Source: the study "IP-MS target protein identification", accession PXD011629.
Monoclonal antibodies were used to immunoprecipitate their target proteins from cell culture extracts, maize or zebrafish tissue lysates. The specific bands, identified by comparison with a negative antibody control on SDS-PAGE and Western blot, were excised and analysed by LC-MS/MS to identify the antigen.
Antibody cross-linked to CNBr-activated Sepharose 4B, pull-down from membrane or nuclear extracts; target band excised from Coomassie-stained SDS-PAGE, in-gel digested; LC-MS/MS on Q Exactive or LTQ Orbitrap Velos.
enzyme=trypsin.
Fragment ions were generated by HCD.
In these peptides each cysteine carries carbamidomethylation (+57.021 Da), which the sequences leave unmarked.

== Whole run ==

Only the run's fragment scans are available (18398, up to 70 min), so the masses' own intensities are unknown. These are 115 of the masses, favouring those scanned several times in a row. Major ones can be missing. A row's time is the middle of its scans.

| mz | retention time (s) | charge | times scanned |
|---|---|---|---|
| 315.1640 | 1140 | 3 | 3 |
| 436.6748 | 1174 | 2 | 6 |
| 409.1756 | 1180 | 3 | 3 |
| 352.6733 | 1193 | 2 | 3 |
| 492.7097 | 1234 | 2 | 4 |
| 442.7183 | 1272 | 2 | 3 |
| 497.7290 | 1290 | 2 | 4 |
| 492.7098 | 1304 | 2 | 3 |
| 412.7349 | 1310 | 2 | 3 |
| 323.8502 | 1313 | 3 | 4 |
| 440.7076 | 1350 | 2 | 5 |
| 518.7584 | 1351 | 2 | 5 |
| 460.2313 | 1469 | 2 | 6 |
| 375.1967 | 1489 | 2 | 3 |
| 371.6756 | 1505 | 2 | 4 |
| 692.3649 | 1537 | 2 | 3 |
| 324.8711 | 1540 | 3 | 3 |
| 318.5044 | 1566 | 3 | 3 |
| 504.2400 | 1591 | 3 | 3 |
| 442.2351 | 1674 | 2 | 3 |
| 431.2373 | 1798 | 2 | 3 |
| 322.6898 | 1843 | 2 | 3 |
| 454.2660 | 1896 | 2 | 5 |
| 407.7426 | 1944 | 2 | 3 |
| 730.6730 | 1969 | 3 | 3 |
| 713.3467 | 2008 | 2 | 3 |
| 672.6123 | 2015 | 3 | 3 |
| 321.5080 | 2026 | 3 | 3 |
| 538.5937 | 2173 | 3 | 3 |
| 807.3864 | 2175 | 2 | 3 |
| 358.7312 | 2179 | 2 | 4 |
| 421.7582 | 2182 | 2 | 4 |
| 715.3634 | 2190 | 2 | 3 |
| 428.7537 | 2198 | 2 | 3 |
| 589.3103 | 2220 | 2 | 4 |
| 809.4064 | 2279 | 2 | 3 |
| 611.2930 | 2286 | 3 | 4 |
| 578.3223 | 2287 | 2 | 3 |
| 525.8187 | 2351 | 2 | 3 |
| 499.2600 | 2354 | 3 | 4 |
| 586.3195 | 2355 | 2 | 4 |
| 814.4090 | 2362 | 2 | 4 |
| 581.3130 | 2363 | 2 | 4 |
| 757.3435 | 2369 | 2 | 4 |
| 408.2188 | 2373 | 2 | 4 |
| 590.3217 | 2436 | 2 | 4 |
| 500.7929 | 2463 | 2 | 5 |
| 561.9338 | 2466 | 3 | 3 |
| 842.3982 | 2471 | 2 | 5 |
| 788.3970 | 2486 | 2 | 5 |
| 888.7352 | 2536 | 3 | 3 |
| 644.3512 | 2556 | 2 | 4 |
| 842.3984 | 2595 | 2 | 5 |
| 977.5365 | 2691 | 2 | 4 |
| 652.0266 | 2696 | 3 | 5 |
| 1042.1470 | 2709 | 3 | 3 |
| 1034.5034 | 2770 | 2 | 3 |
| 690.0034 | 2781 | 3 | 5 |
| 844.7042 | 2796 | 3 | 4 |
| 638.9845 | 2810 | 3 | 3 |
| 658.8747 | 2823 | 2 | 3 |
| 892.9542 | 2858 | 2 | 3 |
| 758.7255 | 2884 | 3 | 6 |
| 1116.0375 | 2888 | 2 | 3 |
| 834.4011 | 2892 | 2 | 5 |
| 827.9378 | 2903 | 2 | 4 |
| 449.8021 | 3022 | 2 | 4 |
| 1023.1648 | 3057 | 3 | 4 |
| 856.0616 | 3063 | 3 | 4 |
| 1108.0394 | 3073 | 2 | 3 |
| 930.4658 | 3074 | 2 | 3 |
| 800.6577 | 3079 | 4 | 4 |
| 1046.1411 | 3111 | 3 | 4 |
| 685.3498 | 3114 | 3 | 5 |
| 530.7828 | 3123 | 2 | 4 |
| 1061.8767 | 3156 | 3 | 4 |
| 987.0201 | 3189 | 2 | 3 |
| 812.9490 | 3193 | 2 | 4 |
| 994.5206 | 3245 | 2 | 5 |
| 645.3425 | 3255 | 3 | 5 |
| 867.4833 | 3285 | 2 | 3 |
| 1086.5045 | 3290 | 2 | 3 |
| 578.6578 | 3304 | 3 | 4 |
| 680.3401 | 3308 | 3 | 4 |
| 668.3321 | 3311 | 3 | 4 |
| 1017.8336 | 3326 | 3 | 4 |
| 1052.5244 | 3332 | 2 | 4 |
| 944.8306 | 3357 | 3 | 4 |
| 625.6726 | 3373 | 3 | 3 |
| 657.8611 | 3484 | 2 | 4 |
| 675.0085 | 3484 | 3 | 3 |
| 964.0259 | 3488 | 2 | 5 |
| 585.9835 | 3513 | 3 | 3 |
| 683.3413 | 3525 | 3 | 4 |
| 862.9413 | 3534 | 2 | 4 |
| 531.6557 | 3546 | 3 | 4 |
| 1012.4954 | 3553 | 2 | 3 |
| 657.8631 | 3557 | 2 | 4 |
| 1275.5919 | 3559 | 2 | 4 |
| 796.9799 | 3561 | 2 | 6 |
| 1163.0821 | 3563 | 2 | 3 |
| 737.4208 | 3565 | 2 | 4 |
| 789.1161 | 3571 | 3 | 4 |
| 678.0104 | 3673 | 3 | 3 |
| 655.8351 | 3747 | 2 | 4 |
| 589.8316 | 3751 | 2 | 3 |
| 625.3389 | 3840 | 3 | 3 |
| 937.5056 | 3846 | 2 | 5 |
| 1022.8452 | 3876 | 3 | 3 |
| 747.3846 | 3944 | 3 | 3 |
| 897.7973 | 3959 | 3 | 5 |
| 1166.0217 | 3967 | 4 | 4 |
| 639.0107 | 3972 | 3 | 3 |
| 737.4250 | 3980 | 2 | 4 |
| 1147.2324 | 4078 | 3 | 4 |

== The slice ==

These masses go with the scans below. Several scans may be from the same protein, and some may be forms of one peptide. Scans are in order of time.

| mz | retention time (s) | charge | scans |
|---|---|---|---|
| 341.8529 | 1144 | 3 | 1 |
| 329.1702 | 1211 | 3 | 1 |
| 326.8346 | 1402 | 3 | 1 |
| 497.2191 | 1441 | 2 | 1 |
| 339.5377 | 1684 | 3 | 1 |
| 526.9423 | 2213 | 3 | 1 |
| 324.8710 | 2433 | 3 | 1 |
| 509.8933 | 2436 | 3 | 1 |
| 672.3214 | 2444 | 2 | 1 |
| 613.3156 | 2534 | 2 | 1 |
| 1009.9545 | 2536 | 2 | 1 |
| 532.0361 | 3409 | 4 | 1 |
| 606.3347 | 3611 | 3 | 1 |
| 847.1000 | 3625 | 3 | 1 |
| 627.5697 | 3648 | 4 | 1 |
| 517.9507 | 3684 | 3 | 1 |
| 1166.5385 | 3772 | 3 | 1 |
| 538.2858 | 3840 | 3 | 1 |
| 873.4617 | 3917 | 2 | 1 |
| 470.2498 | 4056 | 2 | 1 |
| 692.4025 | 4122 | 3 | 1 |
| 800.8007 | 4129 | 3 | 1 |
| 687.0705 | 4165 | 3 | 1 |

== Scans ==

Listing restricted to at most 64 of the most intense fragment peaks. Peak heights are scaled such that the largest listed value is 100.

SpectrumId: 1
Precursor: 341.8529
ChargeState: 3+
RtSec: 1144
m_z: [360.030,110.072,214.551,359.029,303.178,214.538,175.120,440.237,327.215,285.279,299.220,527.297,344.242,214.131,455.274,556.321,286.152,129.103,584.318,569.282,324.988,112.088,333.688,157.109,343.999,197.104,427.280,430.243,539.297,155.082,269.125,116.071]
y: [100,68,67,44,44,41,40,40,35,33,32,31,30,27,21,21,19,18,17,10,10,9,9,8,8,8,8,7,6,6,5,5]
Peak annotations: 110.07 (imm H), 112.09 (imm R-NH3), 157.11 (y1-H2O), 175.12 (y1), 197.10 (b2-NH3), 214.13 (b2), 286.15 (y2-NH3), 299.22 (a3), 303.18 (y2), 327.22 (b3), 427.28 (a4), 440.24 (y3), 455.27 (b4), 556.32 (a5), 569.28 (y4), 584.32 (b5)
Sequence: RGLQEHQR
Chance of being right: 99%
Protein: Mitochondrial inner membrane protein Mpv17 (MPV17, P39210, Homo sapiens)

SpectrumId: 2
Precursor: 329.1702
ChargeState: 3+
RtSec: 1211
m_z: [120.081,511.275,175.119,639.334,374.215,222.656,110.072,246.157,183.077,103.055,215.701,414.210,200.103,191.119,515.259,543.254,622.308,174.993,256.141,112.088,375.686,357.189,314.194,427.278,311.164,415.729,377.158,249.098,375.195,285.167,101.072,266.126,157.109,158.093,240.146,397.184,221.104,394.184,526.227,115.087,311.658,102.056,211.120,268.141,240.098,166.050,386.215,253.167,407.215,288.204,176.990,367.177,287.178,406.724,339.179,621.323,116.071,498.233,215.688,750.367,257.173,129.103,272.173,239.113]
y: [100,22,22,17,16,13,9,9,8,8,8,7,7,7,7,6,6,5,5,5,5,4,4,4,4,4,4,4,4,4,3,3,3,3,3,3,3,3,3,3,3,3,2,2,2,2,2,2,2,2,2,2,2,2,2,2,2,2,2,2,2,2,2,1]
Peak annotations: 101.07 (imm Q), 110.07 (imm H), 112.09 (imm R-NH3), 120.08 (imm F), 157.11 (y1-H2O), 158.09 (y1-NH3), 175.12 (y1), 191.12 (a2), 200.10 (internal-AQ), 246.16 (y2), 256.14 (y4^2), 266.13 (internal-QH), 311.66 (y5-NH3^2), 357.19 (y3-NH3), 374.22 (y3), 375.69 (y6-NH3^2), 394.18 (internal-QQH), 511.28 (y4), 622.31 (y5-NH3), 639.33 (y5), 750.37 (y6-NH3)
Sequence: FAQQHQAR
Chance of being right: 99%
Protein: NADH dehydrogenase [ubiquinone] flavoprotein 1, mitochondrial (NDUFV1, P49821, Homo sapiens)

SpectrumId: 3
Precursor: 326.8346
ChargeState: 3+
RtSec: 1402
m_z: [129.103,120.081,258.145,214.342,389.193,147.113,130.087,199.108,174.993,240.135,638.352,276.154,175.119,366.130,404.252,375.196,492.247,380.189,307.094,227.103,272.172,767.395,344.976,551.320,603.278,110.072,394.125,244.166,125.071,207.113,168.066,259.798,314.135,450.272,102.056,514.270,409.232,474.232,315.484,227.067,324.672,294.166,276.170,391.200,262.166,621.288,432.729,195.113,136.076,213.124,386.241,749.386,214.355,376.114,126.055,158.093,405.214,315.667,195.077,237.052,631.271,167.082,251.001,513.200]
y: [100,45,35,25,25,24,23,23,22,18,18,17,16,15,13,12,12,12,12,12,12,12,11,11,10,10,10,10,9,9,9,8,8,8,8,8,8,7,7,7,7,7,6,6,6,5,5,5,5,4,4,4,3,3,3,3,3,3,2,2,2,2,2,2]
Peak annotations: 102.06 (imm E), 120.08 (imm F), 129.10 (y1-H2O), 130.09 (y1-NH3), 147.11 (y1), 195.08 (b2-NH3), 258.15 (y2-H2O), 276.15 (y2), 314.14 (internal-PES), 375.20 (y6-H2O^2), 386.24 (y3-H2O), 404.25 (y3), 405.21 (internal-FKE), 432.73 (y7^2), 492.25 (internal-ESFK), 551.32 (y4), 638.35 (y5), 749.39 (y6-H2O), 767.40 (y6)
Sequence: NPESFKEK
Chance of being right: 99%
Protein: HIG1 domain family member 2A, mitochondrial (HIGD2A, Q9BW72, Homo sapiens)

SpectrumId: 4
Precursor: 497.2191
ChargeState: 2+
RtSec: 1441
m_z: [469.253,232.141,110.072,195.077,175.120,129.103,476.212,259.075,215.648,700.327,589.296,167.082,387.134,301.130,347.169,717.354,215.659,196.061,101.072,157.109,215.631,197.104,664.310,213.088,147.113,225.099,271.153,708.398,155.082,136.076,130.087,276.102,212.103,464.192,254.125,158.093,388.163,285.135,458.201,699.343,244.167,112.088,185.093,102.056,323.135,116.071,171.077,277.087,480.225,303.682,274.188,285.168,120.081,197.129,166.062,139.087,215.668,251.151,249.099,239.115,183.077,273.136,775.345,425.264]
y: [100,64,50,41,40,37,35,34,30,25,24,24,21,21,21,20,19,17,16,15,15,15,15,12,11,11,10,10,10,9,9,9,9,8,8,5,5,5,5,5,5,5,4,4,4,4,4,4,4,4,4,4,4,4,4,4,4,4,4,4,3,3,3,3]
Peak annotations: 101.07 (imm Q), 102.06 (a1), 112.09 (imm R-NH3), 157.11 (y1-H2O), 158.09 (y1-NH3), 175.12 (y1), 213.09 (b2-CH4SO), 232.14 (y2), 259.08 (b2-H2O), 277.09 (b2), 347.17 (y3), 387.13 (b3-H2O), 458.20 (y4-H2O), 476.21 (y4), 589.30 (y5), 699.34 (y6-H2O), 700.33 (y6-NH3), 717.35 (y6)
Sequence: EM[Oxidation]QLEDGR
Chance of being right: 99%
Protein: von Willebrand factor A domain-containing protein 8 (VWA8, A3KMH1, Homo sapiens)

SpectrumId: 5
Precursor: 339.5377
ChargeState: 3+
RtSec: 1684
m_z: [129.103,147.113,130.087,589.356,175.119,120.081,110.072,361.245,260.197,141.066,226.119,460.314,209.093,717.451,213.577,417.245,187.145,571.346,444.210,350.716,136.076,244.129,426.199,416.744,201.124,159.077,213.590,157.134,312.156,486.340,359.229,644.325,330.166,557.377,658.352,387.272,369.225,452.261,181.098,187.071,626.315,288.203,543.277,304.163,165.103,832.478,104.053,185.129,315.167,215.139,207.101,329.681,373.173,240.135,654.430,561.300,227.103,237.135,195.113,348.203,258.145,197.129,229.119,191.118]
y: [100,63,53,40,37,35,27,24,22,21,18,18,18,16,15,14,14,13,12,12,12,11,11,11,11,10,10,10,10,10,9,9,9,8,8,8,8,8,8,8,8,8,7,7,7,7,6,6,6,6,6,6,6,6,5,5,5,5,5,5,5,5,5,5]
Peak annotations: 129.10 (y1-H2O), 130.09 (y1-NH3), 147.11 (y1), 157.13 (a2), 185.13 (b2), 260.20 (y2), 312.16 (internal-EVT-H2O), 315.17 (internal-ADK), 330.17 (internal-EVT), 350.72 (y6-NH3^2), 359.23 (y6^2), 361.25 (y3), 373.17 (internal-DKE), 416.74 (y7^2), 444.21 (internal-ADKE), 452.26 (y8^2), 460.31 (y4), 571.35 (y5-H2O), 589.36 (y5), 717.45 (y6), 832.48 (y7)
Sequence: IADKEVTIK
Chance of being right: 99%
Protein: von Willebrand factor A domain-containing protein 8 (VWA8, A3KMH1, Homo sapiens)

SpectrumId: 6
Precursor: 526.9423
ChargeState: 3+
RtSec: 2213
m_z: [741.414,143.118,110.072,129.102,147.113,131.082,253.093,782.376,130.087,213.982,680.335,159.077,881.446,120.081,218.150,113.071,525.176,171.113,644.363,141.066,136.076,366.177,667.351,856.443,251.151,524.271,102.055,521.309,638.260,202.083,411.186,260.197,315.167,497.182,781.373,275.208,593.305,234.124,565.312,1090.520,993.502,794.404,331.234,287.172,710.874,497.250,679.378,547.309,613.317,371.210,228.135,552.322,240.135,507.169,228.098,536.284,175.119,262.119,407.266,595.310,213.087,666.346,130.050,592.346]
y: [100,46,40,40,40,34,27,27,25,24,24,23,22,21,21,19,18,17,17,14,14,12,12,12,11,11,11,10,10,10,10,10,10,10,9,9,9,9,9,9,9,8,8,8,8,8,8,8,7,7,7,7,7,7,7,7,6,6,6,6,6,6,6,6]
Peak annotations: 102.06 (imm E), 110.07 (imm H), 129.10 (y1-H2O), 130.09 (y1-NH3), 131.08 (a2), 141.07 (b2-H2O), 143.12 (internal-GL-CO), 147.11 (y1), 159.08 (b2), 171.11 (internal-GL), 202.08 (internal-SGG), 213.09 (internal-DP), 218.15 (y2), 228.10 (b3-H2O), 228.14 (internal-GGL), 251.15 (internal-LH), 253.09 (internal-HD), 315.17 (internal-SGGL), 331.23 (y3), 366.18 (internal-LHD), 371.21 (y7^2), 411.19 (internal-PPSE), 497.25 (y9^2), 524.27 (internal-PPSEI), 547.31 (y5), 595.31 (internal-PPSEIA), 644.36 (y6), 710.87 (y14^2), 741.41 (y7), 856.44 (y8), 993.50 (y9)
Sequence: GTSGGLLHDPPSEIAK
Chance of being right: 99%
Protein: Divergent protein kinase domain 2A (DIPK2A, Q8NDZ4, Homo sapiens)

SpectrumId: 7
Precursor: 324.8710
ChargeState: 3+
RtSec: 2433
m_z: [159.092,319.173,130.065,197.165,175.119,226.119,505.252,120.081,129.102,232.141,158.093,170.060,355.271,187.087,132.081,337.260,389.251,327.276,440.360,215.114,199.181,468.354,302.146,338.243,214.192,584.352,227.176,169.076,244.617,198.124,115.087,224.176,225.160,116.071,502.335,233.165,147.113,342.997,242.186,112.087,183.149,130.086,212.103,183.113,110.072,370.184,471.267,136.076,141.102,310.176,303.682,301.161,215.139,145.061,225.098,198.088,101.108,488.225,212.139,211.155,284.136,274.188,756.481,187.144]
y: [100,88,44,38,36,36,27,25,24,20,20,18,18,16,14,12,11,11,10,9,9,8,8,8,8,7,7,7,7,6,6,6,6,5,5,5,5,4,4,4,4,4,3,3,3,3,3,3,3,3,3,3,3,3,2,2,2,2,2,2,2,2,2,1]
Peak annotations: 101.11 (a1), 112.09 (imm R-NH3), 145.06 (internal-SG), 158.09 (y1-NH3), 159.09 (imm W), 175.12 (y1), 199.18 (internal-IL-CO), 214.19 (a2), 215.11 (y2-NH3), 224.18 (b2-H2O), 225.16 (b2-NH3), 227.18 (internal-IL), 232.14 (y2), 242.19 (b2), 244.62 (y4-NH3^2), 301.16 (y3-H2O), 302.15 (y3-NH3), 319.17 (y3), 327.28 (a3), 337.26 (b3-H2O), 338.24 (b3-NH3), 355.27 (b3), 440.36 (a4), 468.35 (b4), 488.23 (y4-NH3), 505.25 (y4)
Sequence: KILIWSGR
Chance of being right: 99%
Protein: Protein FAM162A (FAM162A, Q96A26, Homo sapiens)

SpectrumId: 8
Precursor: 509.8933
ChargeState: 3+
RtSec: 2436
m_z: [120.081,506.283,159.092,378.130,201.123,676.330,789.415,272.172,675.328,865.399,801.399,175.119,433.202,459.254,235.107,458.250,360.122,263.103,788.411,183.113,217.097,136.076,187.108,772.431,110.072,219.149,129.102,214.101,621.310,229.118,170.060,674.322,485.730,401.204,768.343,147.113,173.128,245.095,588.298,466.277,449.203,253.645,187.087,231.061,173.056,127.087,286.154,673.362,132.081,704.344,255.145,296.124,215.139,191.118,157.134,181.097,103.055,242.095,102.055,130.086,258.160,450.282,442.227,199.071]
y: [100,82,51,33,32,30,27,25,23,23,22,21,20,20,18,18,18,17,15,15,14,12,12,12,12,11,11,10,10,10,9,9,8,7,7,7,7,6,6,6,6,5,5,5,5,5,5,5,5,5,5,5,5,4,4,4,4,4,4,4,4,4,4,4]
Peak annotations: 110.07 (imm H), 120.08 (imm F), 159.09 (imm W), 175.12 (y1), 231.06 (internal-DD), 235.11 (a2), 245.10 (b2-H2O), 253.65 (y4^2), 255.15 (y2-NH3), 258.16 (internal-VW-CO), 263.10 (b2), 272.17 (y2), 286.15 (internal-VW), 360.12 (b3-H2O), 378.13 (b3), 401.20 (y7-CH4SO^2), 433.20 (y7^2), 506.28 (y4), 621.31 (y5), 704.34 (y6-CH4SO), 768.34 (y6), 801.40 (y7-CH4SO), 865.40 (y7)
Sequence: FDDVWPM[Oxidation]DPHPR
Chance of being right: 99%
Protein: HCLS1-associated protein X-1 (HAX1, O00165, Homo sapiens)

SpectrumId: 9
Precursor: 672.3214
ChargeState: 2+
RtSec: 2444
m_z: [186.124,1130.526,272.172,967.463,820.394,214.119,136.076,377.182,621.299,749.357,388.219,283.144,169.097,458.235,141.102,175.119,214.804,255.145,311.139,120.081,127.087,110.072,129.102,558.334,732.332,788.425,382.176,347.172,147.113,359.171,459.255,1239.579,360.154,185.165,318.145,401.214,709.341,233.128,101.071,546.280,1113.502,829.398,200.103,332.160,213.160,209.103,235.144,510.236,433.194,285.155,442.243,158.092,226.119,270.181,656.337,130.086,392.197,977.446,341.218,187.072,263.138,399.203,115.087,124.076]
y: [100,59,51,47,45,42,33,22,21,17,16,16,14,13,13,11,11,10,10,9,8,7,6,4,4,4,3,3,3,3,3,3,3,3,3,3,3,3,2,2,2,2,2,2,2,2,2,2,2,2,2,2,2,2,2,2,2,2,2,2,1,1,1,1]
Peak annotations: 101.07 (imm Q), 120.08 (imm F), 136.08 (imm Y), 158.09 (y1-NH3), 175.12 (y1), 186.12 (a2), 187.07 (internal-GE), 200.10 (internal-AQ), 214.12 (b2), 235.14 (internal-VY-CO), 255.15 (y2-NH3), 263.14 (internal-VY), 272.17 (y2), 283.14 (internal-YF-CO), 311.14 (internal-YF), 347.17 (internal-FAQ), 359.17 (b3-H2O), 360.15 (b3-NH3), 377.18 (b3), 382.18 (internal-YFA), 401.21 (y3), 458.24 (y4), 510.24 (internal-YFAQ), 621.30 (y5), 732.33 (y6-NH3), 749.36 (y6), 820.39 (y7), 967.46 (y8), 1113.50 (y9-NH3), 1130.53 (y9)
Sequence: NVYFAQYGEPR
Chance of being right: 99%
Protein: Divergent protein kinase domain 2A (DIPK2A, Q8NDZ4, Homo sapiens)

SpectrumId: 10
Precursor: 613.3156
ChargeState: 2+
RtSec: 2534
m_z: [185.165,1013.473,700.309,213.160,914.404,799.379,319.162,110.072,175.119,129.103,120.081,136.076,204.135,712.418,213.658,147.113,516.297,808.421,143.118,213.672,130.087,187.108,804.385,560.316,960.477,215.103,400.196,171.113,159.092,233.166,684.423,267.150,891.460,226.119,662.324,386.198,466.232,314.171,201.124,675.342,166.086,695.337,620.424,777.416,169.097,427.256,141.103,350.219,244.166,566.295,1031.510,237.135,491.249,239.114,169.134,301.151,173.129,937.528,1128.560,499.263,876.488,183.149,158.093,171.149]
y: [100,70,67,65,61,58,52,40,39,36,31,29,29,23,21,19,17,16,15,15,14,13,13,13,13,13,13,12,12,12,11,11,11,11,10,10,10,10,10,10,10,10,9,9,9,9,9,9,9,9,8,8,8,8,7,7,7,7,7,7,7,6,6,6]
Peak annotations: 136.08 (imm Y), 158.09 (y1-NH3), 169.10 (internal-VS-H2O), 175.12 (y1), 185.17 (a2), 187.11 (internal-VS), 213.16 (b2), 215.10 (internal-VD), 314.17 (internal-VVD), 400.20 (y7^2), 427.26 (b4), 700.31 (y6), 799.38 (y7), 914.40 (y8), 1013.47 (y9)
Sequence: LVVDVSGSMYR
Chance of being right: 99%
Protein: von Willebrand factor A domain-containing protein 8 (VWA8, A3KMH1, Homo sapiens)
Likely interfering peptide: RVM[Oxidation]IPVPAGVEDGQTVR/3 at m/z 614.00, with 516.30 (b4), 560.32 (y5), 675.34 (y6), 712.42 (b6), 804.39 (y7), 937.53 (b9), 960.48 (y9), 1031.51 (y10), 1128.56 (y11)

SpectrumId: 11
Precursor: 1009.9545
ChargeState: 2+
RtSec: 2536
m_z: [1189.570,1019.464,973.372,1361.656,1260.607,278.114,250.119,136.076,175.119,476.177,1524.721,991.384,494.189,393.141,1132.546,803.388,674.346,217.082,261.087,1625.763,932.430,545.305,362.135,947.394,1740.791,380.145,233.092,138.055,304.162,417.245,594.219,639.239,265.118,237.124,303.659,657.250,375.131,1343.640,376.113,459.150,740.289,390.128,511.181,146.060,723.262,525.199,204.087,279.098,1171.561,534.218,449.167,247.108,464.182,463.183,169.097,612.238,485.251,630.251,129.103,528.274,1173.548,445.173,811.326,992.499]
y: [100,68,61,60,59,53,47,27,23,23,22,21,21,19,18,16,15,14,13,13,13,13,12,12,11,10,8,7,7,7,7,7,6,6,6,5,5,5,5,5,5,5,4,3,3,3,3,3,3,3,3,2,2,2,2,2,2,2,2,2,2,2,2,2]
Peak annotations: none made
Sequence: none found

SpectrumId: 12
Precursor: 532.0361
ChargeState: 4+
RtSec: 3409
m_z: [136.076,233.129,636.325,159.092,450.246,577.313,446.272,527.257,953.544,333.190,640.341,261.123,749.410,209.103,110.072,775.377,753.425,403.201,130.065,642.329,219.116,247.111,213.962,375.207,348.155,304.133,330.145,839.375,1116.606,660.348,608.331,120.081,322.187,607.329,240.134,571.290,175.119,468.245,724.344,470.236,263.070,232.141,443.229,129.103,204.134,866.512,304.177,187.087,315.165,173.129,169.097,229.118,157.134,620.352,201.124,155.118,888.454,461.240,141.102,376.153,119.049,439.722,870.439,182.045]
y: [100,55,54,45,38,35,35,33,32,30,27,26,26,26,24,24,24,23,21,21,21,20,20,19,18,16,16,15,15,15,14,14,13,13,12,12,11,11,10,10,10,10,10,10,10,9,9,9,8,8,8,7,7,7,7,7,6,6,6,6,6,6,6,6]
Peak annotations: 110.07 (imm H), 129.10 (y1-H2O), 136.08 (imm Y), 159.09 (imm W), 173.13 (internal-SI-CO), 201.12 (internal-SI), 204.13 (y2), 209.10 (b2), 233.13 (internal-YP-CO), 261.12 (internal-YP), 304.18 (b3-H2O), 315.17 (y3-H2O), 322.19 (b3), 330.15 (internal-PYS-H2O), 348.16 (internal-PYS), 375.21 (b6^2), 450.25 (b4), 461.24 (internal-PYSI), 470.24 (y4), 527.26 (y5), 607.33 (y11^2), 608.33 (a5), 636.33 (b5), 640.34 (y6), 660.35 (b17^3), 749.41 (b6), 753.43 (y7), 866.51 (y8), 953.54 (y9), 1116.61 (y10)
Sequence: HAIQWLYPYSILLGHEGK
Chance of being right: 99%
Protein: von Willebrand factor A domain-containing protein 8 (VWA8, A3KMH1, Homo sapiens)
Likely interfering peptide: M[Oxidation]VGVPAALDM[Oxidation]MLTGR/3 at m/z 531.93, with 175.12 (y1), 232.14 (y2), 247.11 (b2), 304.13 (b3), 333.19 (y3), 403.20 (b4), 446.27 (y4), 571.29 (b6), 577.31 (y5), 642.33 (b7), 724.34 (y6), 839.38 (y7), 870.44 (b9)

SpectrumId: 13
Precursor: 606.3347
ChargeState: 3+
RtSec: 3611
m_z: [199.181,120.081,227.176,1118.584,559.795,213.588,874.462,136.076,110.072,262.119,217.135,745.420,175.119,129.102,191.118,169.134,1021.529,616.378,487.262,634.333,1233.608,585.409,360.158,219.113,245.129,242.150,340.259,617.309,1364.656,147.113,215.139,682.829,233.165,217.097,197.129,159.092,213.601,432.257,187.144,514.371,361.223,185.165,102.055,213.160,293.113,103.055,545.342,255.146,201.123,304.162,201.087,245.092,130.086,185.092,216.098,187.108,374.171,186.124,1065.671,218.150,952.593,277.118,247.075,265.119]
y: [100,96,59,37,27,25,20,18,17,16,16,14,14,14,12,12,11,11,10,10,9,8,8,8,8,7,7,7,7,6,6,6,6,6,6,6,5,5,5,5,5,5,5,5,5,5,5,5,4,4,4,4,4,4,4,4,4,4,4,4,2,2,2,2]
Peak annotations: 102.06 (imm E), 120.08 (imm F), 175.12 (y1), 199.18 (a2), 201.09 (internal-EA), 217.14 (internal-PF-CO), 227.18 (b2), 245.13 (internal-PF), 247.08 (internal-MD), 277.12 (internal-FE), 304.16 (y2), 340.26 (b3), 360.16 (internal-LMD), 374.17 (internal-PFE), 432.26 (y3), 545.34 (y4), 559.80 (y9^2), 616.38 (y5), 617.31 (y10^2), 682.83 (y11^2), 745.42 (y6), 874.46 (y7), 1021.53 (y8), 1118.58 (y9), 1233.61 (y10), 1364.66 (y11)
Sequence: LIILMDPFEEALKER
Chance of being right: 99%
Protein: Long-chain-fatty-acid--CoA ligase 6 (ACSL6, Q9UKU0, Homo sapiens)

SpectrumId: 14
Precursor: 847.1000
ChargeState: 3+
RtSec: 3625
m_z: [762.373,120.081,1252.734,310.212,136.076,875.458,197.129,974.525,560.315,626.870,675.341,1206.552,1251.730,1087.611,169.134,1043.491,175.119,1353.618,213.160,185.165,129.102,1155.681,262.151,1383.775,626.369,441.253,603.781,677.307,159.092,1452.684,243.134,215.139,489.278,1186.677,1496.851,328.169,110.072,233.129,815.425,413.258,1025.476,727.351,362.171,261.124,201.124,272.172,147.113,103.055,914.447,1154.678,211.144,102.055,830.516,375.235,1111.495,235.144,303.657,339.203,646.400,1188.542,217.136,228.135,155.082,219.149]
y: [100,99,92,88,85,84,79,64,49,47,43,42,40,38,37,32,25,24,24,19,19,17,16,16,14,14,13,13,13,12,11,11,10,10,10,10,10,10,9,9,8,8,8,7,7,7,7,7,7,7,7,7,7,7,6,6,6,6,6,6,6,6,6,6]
Peak annotations: 102.06 (a1), 120.08 (imm F), 136.08 (imm Y), 175.12 (y1), 185.17 (internal-IV-CO), 201.12 (internal-LS), 213.16 (internal-IV), 215.14 (a2), 228.14 (internal-NL), 243.13 (b2), 262.15 (y2), 375.24 (y3), 489.28 (y4), 560.32 (y5), 603.78 (b10^2), 675.34 (y6), 677.31 (b11^2), 762.37 (y7), 875.46 (y8), 914.45 (b8), 974.53 (y9), 1025.48 (b9-H2O), 1043.49 (b9), 1087.61 (y10), 1186.68 (y11), 1188.54 (b10-H2O), 1206.55 (b10), 1353.62 (b11), 1452.68 (b12)
Sequence: EIVKEEADEYFVIVLSDANLSR
Chance of being right: 99%
Protein: von Willebrand factor A domain-containing protein 8 (VWA8, A3KMH1, Homo sapiens)

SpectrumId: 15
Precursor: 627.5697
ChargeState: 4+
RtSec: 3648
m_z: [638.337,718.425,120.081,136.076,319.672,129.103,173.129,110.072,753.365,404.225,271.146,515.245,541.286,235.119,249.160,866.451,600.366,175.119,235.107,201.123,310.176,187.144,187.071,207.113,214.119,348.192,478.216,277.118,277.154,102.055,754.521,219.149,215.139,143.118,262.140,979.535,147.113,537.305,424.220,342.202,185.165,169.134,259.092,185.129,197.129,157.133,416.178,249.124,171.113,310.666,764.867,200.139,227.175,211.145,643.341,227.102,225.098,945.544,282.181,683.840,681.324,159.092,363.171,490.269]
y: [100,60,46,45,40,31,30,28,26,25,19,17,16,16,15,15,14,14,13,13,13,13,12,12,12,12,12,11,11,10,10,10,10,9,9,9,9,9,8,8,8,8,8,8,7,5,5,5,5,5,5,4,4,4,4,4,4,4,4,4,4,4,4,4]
Peak annotations: 102.06 (imm E), 110.07 (imm H), 120.08 (imm F), 136.08 (imm Y), 143.12 (internal-VA-CO), 171.11 (internal-VA), 175.12 (y1), 207.11 (internal-AY-CO), 227.18 (internal-LI), 235.11 (internal-AY), 235.12 (internal-PH), 249.12 (b5-H2O^2), 249.16 (internal-YL-CO), 259.09 (internal-EE), 262.14 (y4-H2O^2), 271.15 (y4^2), 277.12 (internal-FE), 277.15 (internal-YL), 310.67 (y5-H2O^2), 319.67 (y5^2), 342.20 (internal-LID), 348.19 (internal-AYL), 404.23 (y3), 416.18 (b4), 490.27 (y8^2), 515.25 (b5), 541.29 (y4), 638.34 (y5), 643.34 (b6), 753.37 (y6), 764.87 (b13^2), 866.45 (y7), 979.54 (y8)
Sequence: KGDDVKFEEFVAYLIDPHTQR
Chance of being right: 99%
Protein: Carbohydrate sulfotransferase 11 (CHST11, Q9NPF2, Homo sapiens)

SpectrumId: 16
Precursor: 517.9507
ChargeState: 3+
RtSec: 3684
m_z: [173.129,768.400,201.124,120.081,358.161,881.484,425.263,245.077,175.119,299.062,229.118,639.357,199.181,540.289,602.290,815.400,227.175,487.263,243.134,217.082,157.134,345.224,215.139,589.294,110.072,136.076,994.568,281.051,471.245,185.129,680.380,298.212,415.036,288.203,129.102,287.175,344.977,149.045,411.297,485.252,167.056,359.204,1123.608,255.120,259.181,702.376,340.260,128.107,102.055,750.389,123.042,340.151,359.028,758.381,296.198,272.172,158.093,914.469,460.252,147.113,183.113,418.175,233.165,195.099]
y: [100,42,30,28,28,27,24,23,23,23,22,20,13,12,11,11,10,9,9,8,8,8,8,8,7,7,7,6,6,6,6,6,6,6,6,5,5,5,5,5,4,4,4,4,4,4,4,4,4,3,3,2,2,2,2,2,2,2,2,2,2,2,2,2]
Peak annotations: 102.06 (imm E), 110.07 (imm H), 158.09 (y1-NH3), 173.13 (a2), 175.12 (y1), 183.11 (b2-H2O), 199.18 (internal-LL-CO), 201.12 (b2), 215.14 (internal-EL-CO), 217.08 (internal-DE-CO), 227.18 (internal-LL), 229.12 (internal-LD), 243.13 (internal-EL), 245.08 (internal-DE), 288.20 (y2), 296.20 (b3-H2O), 340.15 (internal-LDE-H2O), 358.16 (internal-LDE), 425.26 (y3), 471.25 (internal-LLDE), 540.29 (y4), 639.36 (y5), 750.39 (y6-H2O), 768.40 (y6), 881.48 (y7), 994.57 (y8), 1123.61 (y9)
Sequence: SLLDELLEVDHIR
Chance of being right: 99%
Protein: Sterol O-acyltransferase 1 (SOAT1, P35610, Homo sapiens)

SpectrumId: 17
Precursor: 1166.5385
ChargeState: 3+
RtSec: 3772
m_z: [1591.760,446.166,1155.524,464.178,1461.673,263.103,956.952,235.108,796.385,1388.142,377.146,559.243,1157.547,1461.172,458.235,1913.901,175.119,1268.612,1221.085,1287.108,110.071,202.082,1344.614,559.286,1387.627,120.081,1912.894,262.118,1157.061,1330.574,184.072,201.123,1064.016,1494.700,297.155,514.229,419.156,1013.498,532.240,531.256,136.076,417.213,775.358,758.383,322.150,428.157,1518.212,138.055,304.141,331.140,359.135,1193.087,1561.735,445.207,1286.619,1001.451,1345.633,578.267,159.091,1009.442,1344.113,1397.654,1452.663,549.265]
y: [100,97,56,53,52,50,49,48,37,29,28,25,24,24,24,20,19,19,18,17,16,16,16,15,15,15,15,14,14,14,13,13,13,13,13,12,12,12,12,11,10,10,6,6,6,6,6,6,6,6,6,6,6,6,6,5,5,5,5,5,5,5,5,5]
Peak annotations: 110.07 (imm H), 120.08 (imm F), 159.09 (imm W), 175.12 (y1), 184.07 (internal-NS-H2O), 201.12 (internal-SI), 202.08 (internal-NS), 235.11 (a2), 262.12 (internal-FN), 263.10 (b2), 304.14 (internal-PSH-H2O), 322.15 (internal-PSH), 359.14 (b3-H2O), 377.15 (b3), 446.17 (b4-H2O), 458.24 (y4), 464.18 (b4), 559.29 (y5), 578.27 (y11^2), 775.36 (y7), 796.39 (y15^2), 956.95 (y18^2), 1001.45 (y9), 1013.50 (y19^2), 1064.02 (y20^2), 1155.52 (y11), 1157.06 (y21^2), 1221.09 (y23^2), 1268.61 (y12), 1286.62 (y24^2), 1344.11 (y25^2), 1344.61 (y25^2 13C), 1387.63 (y26^2), 1397.65 (y13), 1452.66 (y27-NH3^2), 1461.17 (y27^2), 1461.67 (y27^2 13C), 1494.70 (y14), 1591.76 (y15), 1912.89 (y18), 1913.90 (y18 13C)
Sequence: DFNSIFSDMGAWTLPSHPPELPGPESETPGER
Chance of being right: 99%
Protein: HCLS1-associated protein X-1 (HAX1, O00165, Homo sapiens)

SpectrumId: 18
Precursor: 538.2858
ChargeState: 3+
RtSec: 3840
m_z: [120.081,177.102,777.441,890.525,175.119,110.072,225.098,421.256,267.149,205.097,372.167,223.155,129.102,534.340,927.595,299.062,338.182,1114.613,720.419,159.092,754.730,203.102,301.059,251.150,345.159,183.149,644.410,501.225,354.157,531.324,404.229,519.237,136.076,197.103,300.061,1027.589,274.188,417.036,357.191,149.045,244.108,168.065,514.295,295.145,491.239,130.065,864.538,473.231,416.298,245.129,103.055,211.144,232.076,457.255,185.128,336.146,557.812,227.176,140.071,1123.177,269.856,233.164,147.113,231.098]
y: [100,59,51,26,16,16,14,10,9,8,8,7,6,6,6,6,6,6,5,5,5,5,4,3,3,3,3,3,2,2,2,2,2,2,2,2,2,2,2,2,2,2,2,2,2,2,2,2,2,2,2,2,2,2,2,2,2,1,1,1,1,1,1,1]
Peak annotations: 110.07 (imm H), 120.08 (imm F), 159.09 (imm W), 175.12 (y1), 177.10 (a2), 197.10 (internal-SH-CO), 205.10 (b2), 223.16 (internal-HI-CO), 225.10 (internal-SH), 244.11 (internal-GW), 251.15 (internal-HI), 267.15 (internal-FF-CO), 274.19 (y2), 295.15 (internal-FF), 338.18 (internal-SHI), 354.16 (internal-FSH-H2O), 357.19 (internal-IGW), 372.17 (internal-FSH), 404.23 (y3-NH3), 421.26 (y3), 514.30 (y8^2), 519.24 (internal-FFSH), 534.34 (y4), 557.81 (y9^2), 720.42 (y5), 777.44 (y6), 890.53 (y7), 1027.59 (y8), 1114.61 (y9)
Sequence: GFFFSHIGWLFVR
Chance of being right: 99%
Protein: Stearoyl-CoA desaturase 5 (SCD5, Q86SK9, Homo sapiens)
Likely interfering peptide: TECALLGLLLDLKR/3 at m/z 538.98, with 231.10 (b2), 416.30 (y3), 531.32 (y4), 644.41 (y5), 927.60 (y8)

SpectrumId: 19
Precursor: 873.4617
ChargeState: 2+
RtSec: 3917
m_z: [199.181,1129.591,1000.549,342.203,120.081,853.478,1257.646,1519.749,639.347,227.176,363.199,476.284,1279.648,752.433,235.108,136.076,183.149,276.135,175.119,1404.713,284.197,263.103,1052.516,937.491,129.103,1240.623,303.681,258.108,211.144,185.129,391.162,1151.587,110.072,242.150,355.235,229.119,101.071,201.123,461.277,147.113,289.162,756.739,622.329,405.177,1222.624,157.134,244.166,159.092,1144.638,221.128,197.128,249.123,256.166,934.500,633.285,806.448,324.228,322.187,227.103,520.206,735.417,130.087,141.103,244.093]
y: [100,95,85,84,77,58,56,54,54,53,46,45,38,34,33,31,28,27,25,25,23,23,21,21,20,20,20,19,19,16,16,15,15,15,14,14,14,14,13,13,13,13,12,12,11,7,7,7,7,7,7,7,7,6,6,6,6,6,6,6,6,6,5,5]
Peak annotations: 101.07 (imm Q), 120.08 (imm F), 136.08 (imm Y), 175.12 (y1), 199.18 (a2), 201.12 (internal-LS), 221.13 (internal-FT-CO), 227.18 (b2), 229.12 (internal-LD), 235.11 (internal-DF-CO), 249.12 (internal-FT), 258.11 (internal-QE), 263.10 (internal-DF), 276.14 (internal-FQ), 342.20 (b3), 363.20 (y3), 391.16 (internal-DFQ), 405.18 (internal-FQE), 476.28 (y4), 520.21 (internal-DFQE), 639.35 (y5), 752.43 (y6), 853.48 (y7), 1000.55 (y8), 1129.59 (y9), 1240.62 (y10-NH3), 1257.65 (y10), 1404.71 (y11), 1519.75 (y12)
Sequence: LLDFQEFTLYLSTR
Chance of being right: 99%
Protein: Nuclease EXOG, mitochondrial (EXOG, Q9Y2C4, Homo sapiens)

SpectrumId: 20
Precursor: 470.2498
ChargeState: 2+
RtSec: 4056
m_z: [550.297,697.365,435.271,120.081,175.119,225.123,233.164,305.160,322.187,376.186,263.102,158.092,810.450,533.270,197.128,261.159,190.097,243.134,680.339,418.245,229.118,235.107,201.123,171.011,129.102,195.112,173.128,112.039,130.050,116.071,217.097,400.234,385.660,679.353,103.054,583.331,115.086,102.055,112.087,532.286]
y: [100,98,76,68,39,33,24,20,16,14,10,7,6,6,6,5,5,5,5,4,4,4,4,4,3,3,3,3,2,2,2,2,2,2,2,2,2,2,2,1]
Peak annotations: 102.06 (a1), 112.09 (imm R-NH3), 120.08 (imm F), 130.05 (b1), 158.09 (y1-NH3), 175.12 (y1), 201.12 (internal-DL-CO), 225.12 (b2-H2O), 229.12 (internal-DL), 233.16 (internal-LF-CO), 235.11 (internal-FD-CO), 243.13 (b2), 261.16 (internal-LF), 263.10 (internal-FD), 305.16 (y2-NH3), 322.19 (y2), 376.19 (internal-LFD), 418.25 (y3-NH3), 435.27 (y3), 532.29 (y4-H2O), 533.27 (y4-NH3), 550.30 (y4), 679.35 (y5-H2O), 680.34 (y5-NH3), 697.37 (y5), 810.45 (y6)
Sequence: [Acetyl]-SLFDLFR
Chance of being right: 99%
Protein: HCLS1-associated protein X-1 (HAX1, O00165, Homo sapiens)

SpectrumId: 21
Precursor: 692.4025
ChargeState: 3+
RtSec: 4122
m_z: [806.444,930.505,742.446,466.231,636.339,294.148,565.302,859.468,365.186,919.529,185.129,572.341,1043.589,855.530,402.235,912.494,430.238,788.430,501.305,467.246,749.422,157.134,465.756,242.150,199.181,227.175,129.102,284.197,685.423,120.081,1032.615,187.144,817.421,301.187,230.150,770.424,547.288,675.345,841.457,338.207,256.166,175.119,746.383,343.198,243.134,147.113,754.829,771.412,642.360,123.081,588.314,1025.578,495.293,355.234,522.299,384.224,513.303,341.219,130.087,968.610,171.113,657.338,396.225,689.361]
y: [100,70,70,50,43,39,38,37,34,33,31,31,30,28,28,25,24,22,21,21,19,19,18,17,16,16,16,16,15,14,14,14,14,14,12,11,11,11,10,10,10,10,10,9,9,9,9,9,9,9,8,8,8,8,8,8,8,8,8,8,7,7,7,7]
Peak annotations: 120.08 (imm F), 129.10 (y1-H2O), 130.09 (y1-NH3), 147.11 (y1), 157.13 (a2), 171.11 (internal-VA), 185.13 (b2), 199.18 (internal-IL-CO), 227.18 (internal-IL), 230.15 (y2-CH4SO), 242.15 (internal-VAA), 256.17 (b3), 284.20 (internal-LLG), 294.15 (y2), 301.19 (y3-CH4SO), 341.22 (internal-GLAV), 343.20 (internal-TVAA), 355.23 (internal-VAAI), 365.19 (y3), 384.22 (b4), 402.24 (y4-CH4SO), 466.23 (y4), 501.31 (y5-CH4SO), 547.29 (y5-H2O), 565.30 (y5), 572.34 (y6-CH4SO), 588.31 (b6), 636.34 (y6), 685.42 (y7-CH4SO), 689.36 (b7), 742.45 (y8-CH4SO), 749.42 (y7), 770.42 (b8-H2O), 788.43 (b8), 806.44 (y8), 841.46 (b9-H2O), 855.53 (y9-CH4SO), 859.47 (b9), 912.49 (b10-H2O), 919.53 (y9), 930.51 (b10), 968.61 (y10-CH4SO), 1025.58 (b11-H2O), 1032.62 (y10), 1043.59 (b11)
Sequence: IAAQGFTVAAILLGLAVTAM[Oxidation]K
Chance of being right: 99%
Protein: HIG1 domain family member 2A, mitochondrial (HIGD2A, Q9BW72, Homo sapiens)

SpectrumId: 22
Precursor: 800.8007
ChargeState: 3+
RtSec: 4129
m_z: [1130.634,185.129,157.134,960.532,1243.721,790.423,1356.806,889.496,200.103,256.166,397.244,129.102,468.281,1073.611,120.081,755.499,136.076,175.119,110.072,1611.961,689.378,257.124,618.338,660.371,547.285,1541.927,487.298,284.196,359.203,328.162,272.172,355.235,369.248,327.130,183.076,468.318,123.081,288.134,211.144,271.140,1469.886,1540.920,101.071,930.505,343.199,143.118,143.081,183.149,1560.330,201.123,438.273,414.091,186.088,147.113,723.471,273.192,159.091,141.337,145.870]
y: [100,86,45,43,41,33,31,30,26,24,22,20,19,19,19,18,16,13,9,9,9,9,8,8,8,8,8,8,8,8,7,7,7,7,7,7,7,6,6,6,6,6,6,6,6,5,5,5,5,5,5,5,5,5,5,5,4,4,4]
Peak annotations: 101.07 (imm Q), 120.08 (imm F), 143.08 (internal-AA), 157.13 (a2), 185.13 (b2), 186.09 (internal-QG), 200.10 (internal-AQ), 201.12 (internal-TV), 256.17 (b3), 257.12 (internal-AQG), 271.14 (internal-AAQ), 272.17 (y2), 284.20 (internal-LLG), 328.16 (internal-AAQG), 343.20 (internal-TVAA), 355.24 (internal-VAAI), 359.20 (y3), 369.25 (internal-AAIL), 487.30 (y4), 618.34 (y5), 689.38 (y6), 790.42 (y7), 889.50 (y8), 930.51 (b10), 960.53 (y9), 1073.61 (y10), 1130.63 (y11), 1243.72 (y12), 1356.81 (y13), 1469.89 (y14), 1540.92 (y15), 1541.93 (y15 13C), 1611.96 (y16)
Sequence: IAAQGFTVAAILLGLAVTAMKSRP at M+1
Chance of being right: 99%
Protein: HIG1 domain family member 2A, mitochondrial (HIGD2A, Q9BW72, Homo sapiens)

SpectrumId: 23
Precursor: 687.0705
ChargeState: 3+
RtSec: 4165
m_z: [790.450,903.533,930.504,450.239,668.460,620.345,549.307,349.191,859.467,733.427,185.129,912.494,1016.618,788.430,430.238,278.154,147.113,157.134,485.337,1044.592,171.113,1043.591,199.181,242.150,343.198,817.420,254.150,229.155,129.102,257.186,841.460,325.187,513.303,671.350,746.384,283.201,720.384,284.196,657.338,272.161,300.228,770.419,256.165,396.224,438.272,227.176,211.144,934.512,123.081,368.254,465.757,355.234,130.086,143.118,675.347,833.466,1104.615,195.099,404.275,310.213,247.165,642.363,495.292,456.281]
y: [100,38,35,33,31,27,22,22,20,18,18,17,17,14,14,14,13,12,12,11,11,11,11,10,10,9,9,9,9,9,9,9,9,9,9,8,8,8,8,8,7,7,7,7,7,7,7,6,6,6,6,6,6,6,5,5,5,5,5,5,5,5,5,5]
Against scan 21, this peptide measures about 16.00 Da lighter. Shared peaks include that scan's b2, b3, b8, b9, b10, b11 and y1. Shifted by that mass: scan 21's y2 to 278.15, y3 to 349.19, y4 to 450.24, y5 to 549.31, y6 to 620.35.
Peak annotations: 129.10 (y1-H2O), 130.09 (y1-NH3), 143.12 (internal-VA-CO), 147.11 (y1), 157.13 (a2), 171.11 (internal-VA), 185.13 (b2), 199.18 (internal-IL-CO), 227.18 (internal-IL), 242.15 (internal-VAA), 254.15 (internal-TVA-H2O), 256.17 (b3), 272.16 (internal-TVA), 278.15 (y2), 284.20 (internal-LLG), 343.20 (internal-TVAA), 349.19 (y3), 355.23 (internal-VAAI), 450.24 (y4), 549.31 (y5), 620.35 (y6), 671.35 (b7-H2O), 733.43 (y7), 770.42 (b8-H2O), 788.43 (b8), 790.45 (y8), 841.46 (b9-H2O), 859.47 (b9), 903.53 (y9), 912.49 (b10-H2O), 930.50 (b10), 1016.62 (y10), 1043.59 (b11), 1044.59 (b11 13C)
Sequence: IAAQGFTVAAILLGLAVTAMK
Chance of being right: 99%
Protein: HIG1 domain family member 2A, mitochondrial (HIGD2A, Q9BW72, Homo sapiens)

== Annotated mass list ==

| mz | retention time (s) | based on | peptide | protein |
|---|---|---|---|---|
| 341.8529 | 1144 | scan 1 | RGLQEHQR | MPV17 |
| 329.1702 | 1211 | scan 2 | FAQQHQAR | NDUFV1 |
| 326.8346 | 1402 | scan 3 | NPESFKEK | HIGD2A |
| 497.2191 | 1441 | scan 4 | EM[Oxidation]QLEDGR | VWA8 |
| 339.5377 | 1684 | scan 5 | IADKEVTIK | VWA8 |
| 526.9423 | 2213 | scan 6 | GTSGGLLHDPPSEIAK | DIPK2A |
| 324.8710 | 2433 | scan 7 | KILIWSGR | FAM162A |
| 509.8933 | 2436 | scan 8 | FDDVWPM[Oxidation]DPHPR | HAX1 |
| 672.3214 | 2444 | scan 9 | NVYFAQYGEPR | DIPK2A |
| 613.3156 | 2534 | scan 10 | LVVDVSGSMYR | VWA8 |
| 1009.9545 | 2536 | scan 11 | unassigned | - |
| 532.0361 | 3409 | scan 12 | HAIQWLYPYSILLGHEGK | VWA8 |
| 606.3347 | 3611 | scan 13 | LIILMDPFEEALKER | ACSL6 |
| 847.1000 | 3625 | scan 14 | EIVKEEADEYFVIVLSDANLSR | VWA8 |
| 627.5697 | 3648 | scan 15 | KGDDVKFEEFVAYLIDPHTQR | CHST11 |
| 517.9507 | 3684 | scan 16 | SLLDELLEVDHIR | SOAT1 |
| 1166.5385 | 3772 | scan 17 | DFNSIFSDMGAWTLPSHPPELPGPESETPGER | HAX1 |
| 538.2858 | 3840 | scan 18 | GFFFSHIGWLFVR | SCD5 |
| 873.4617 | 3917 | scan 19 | LLDFQEFTLYLSTR | EXOG |
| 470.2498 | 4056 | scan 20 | [Acetyl]-SLFDLFR | HAX1 |
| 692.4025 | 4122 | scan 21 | IAAQGFTVAAILLGLAVTAM[Oxidation]K | HIGD2A |
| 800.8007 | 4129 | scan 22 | IAAQGFTVAAILLGLAVTAMKSRP at M+1 | HIGD2A |
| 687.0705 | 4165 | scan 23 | IAAQGFTVAAILLGLAVTAMK | HIGD2A |

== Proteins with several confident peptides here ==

- Scans 3, 21, 22 and 23: 3 peptides of HIG1 domain family member 2A, mitochondrial (HIGD2A, Q9BW72, Homo sapiens). These scans cover residues 31-38 and 83-106 of its 106 residues.
- Scans 4, 5, 10, 12 and 14: 5 peptides of von Willebrand factor A domain-containing protein 8 (VWA8, A3KMH1, Homo sapiens). These scans cover residues 197-204, 335-352, 396-404, 1717-1727 and 1815-1836 of its 1905 residues.
- Scans 6 and 9: 2 peptides of Divergent protein kinase domain 2A (DIPK2A, Q8NDZ4, Homo sapiens). These scans cover residues 90-100 and 376-391 of its 430 residues.
- Scans 8, 17 and 20: 3 peptides of HCLS1-associated protein X-1 (HAX1, O00165, Homo sapiens). These scans cover residues 2-8, 87-118 and 169-180 of its 279 residues.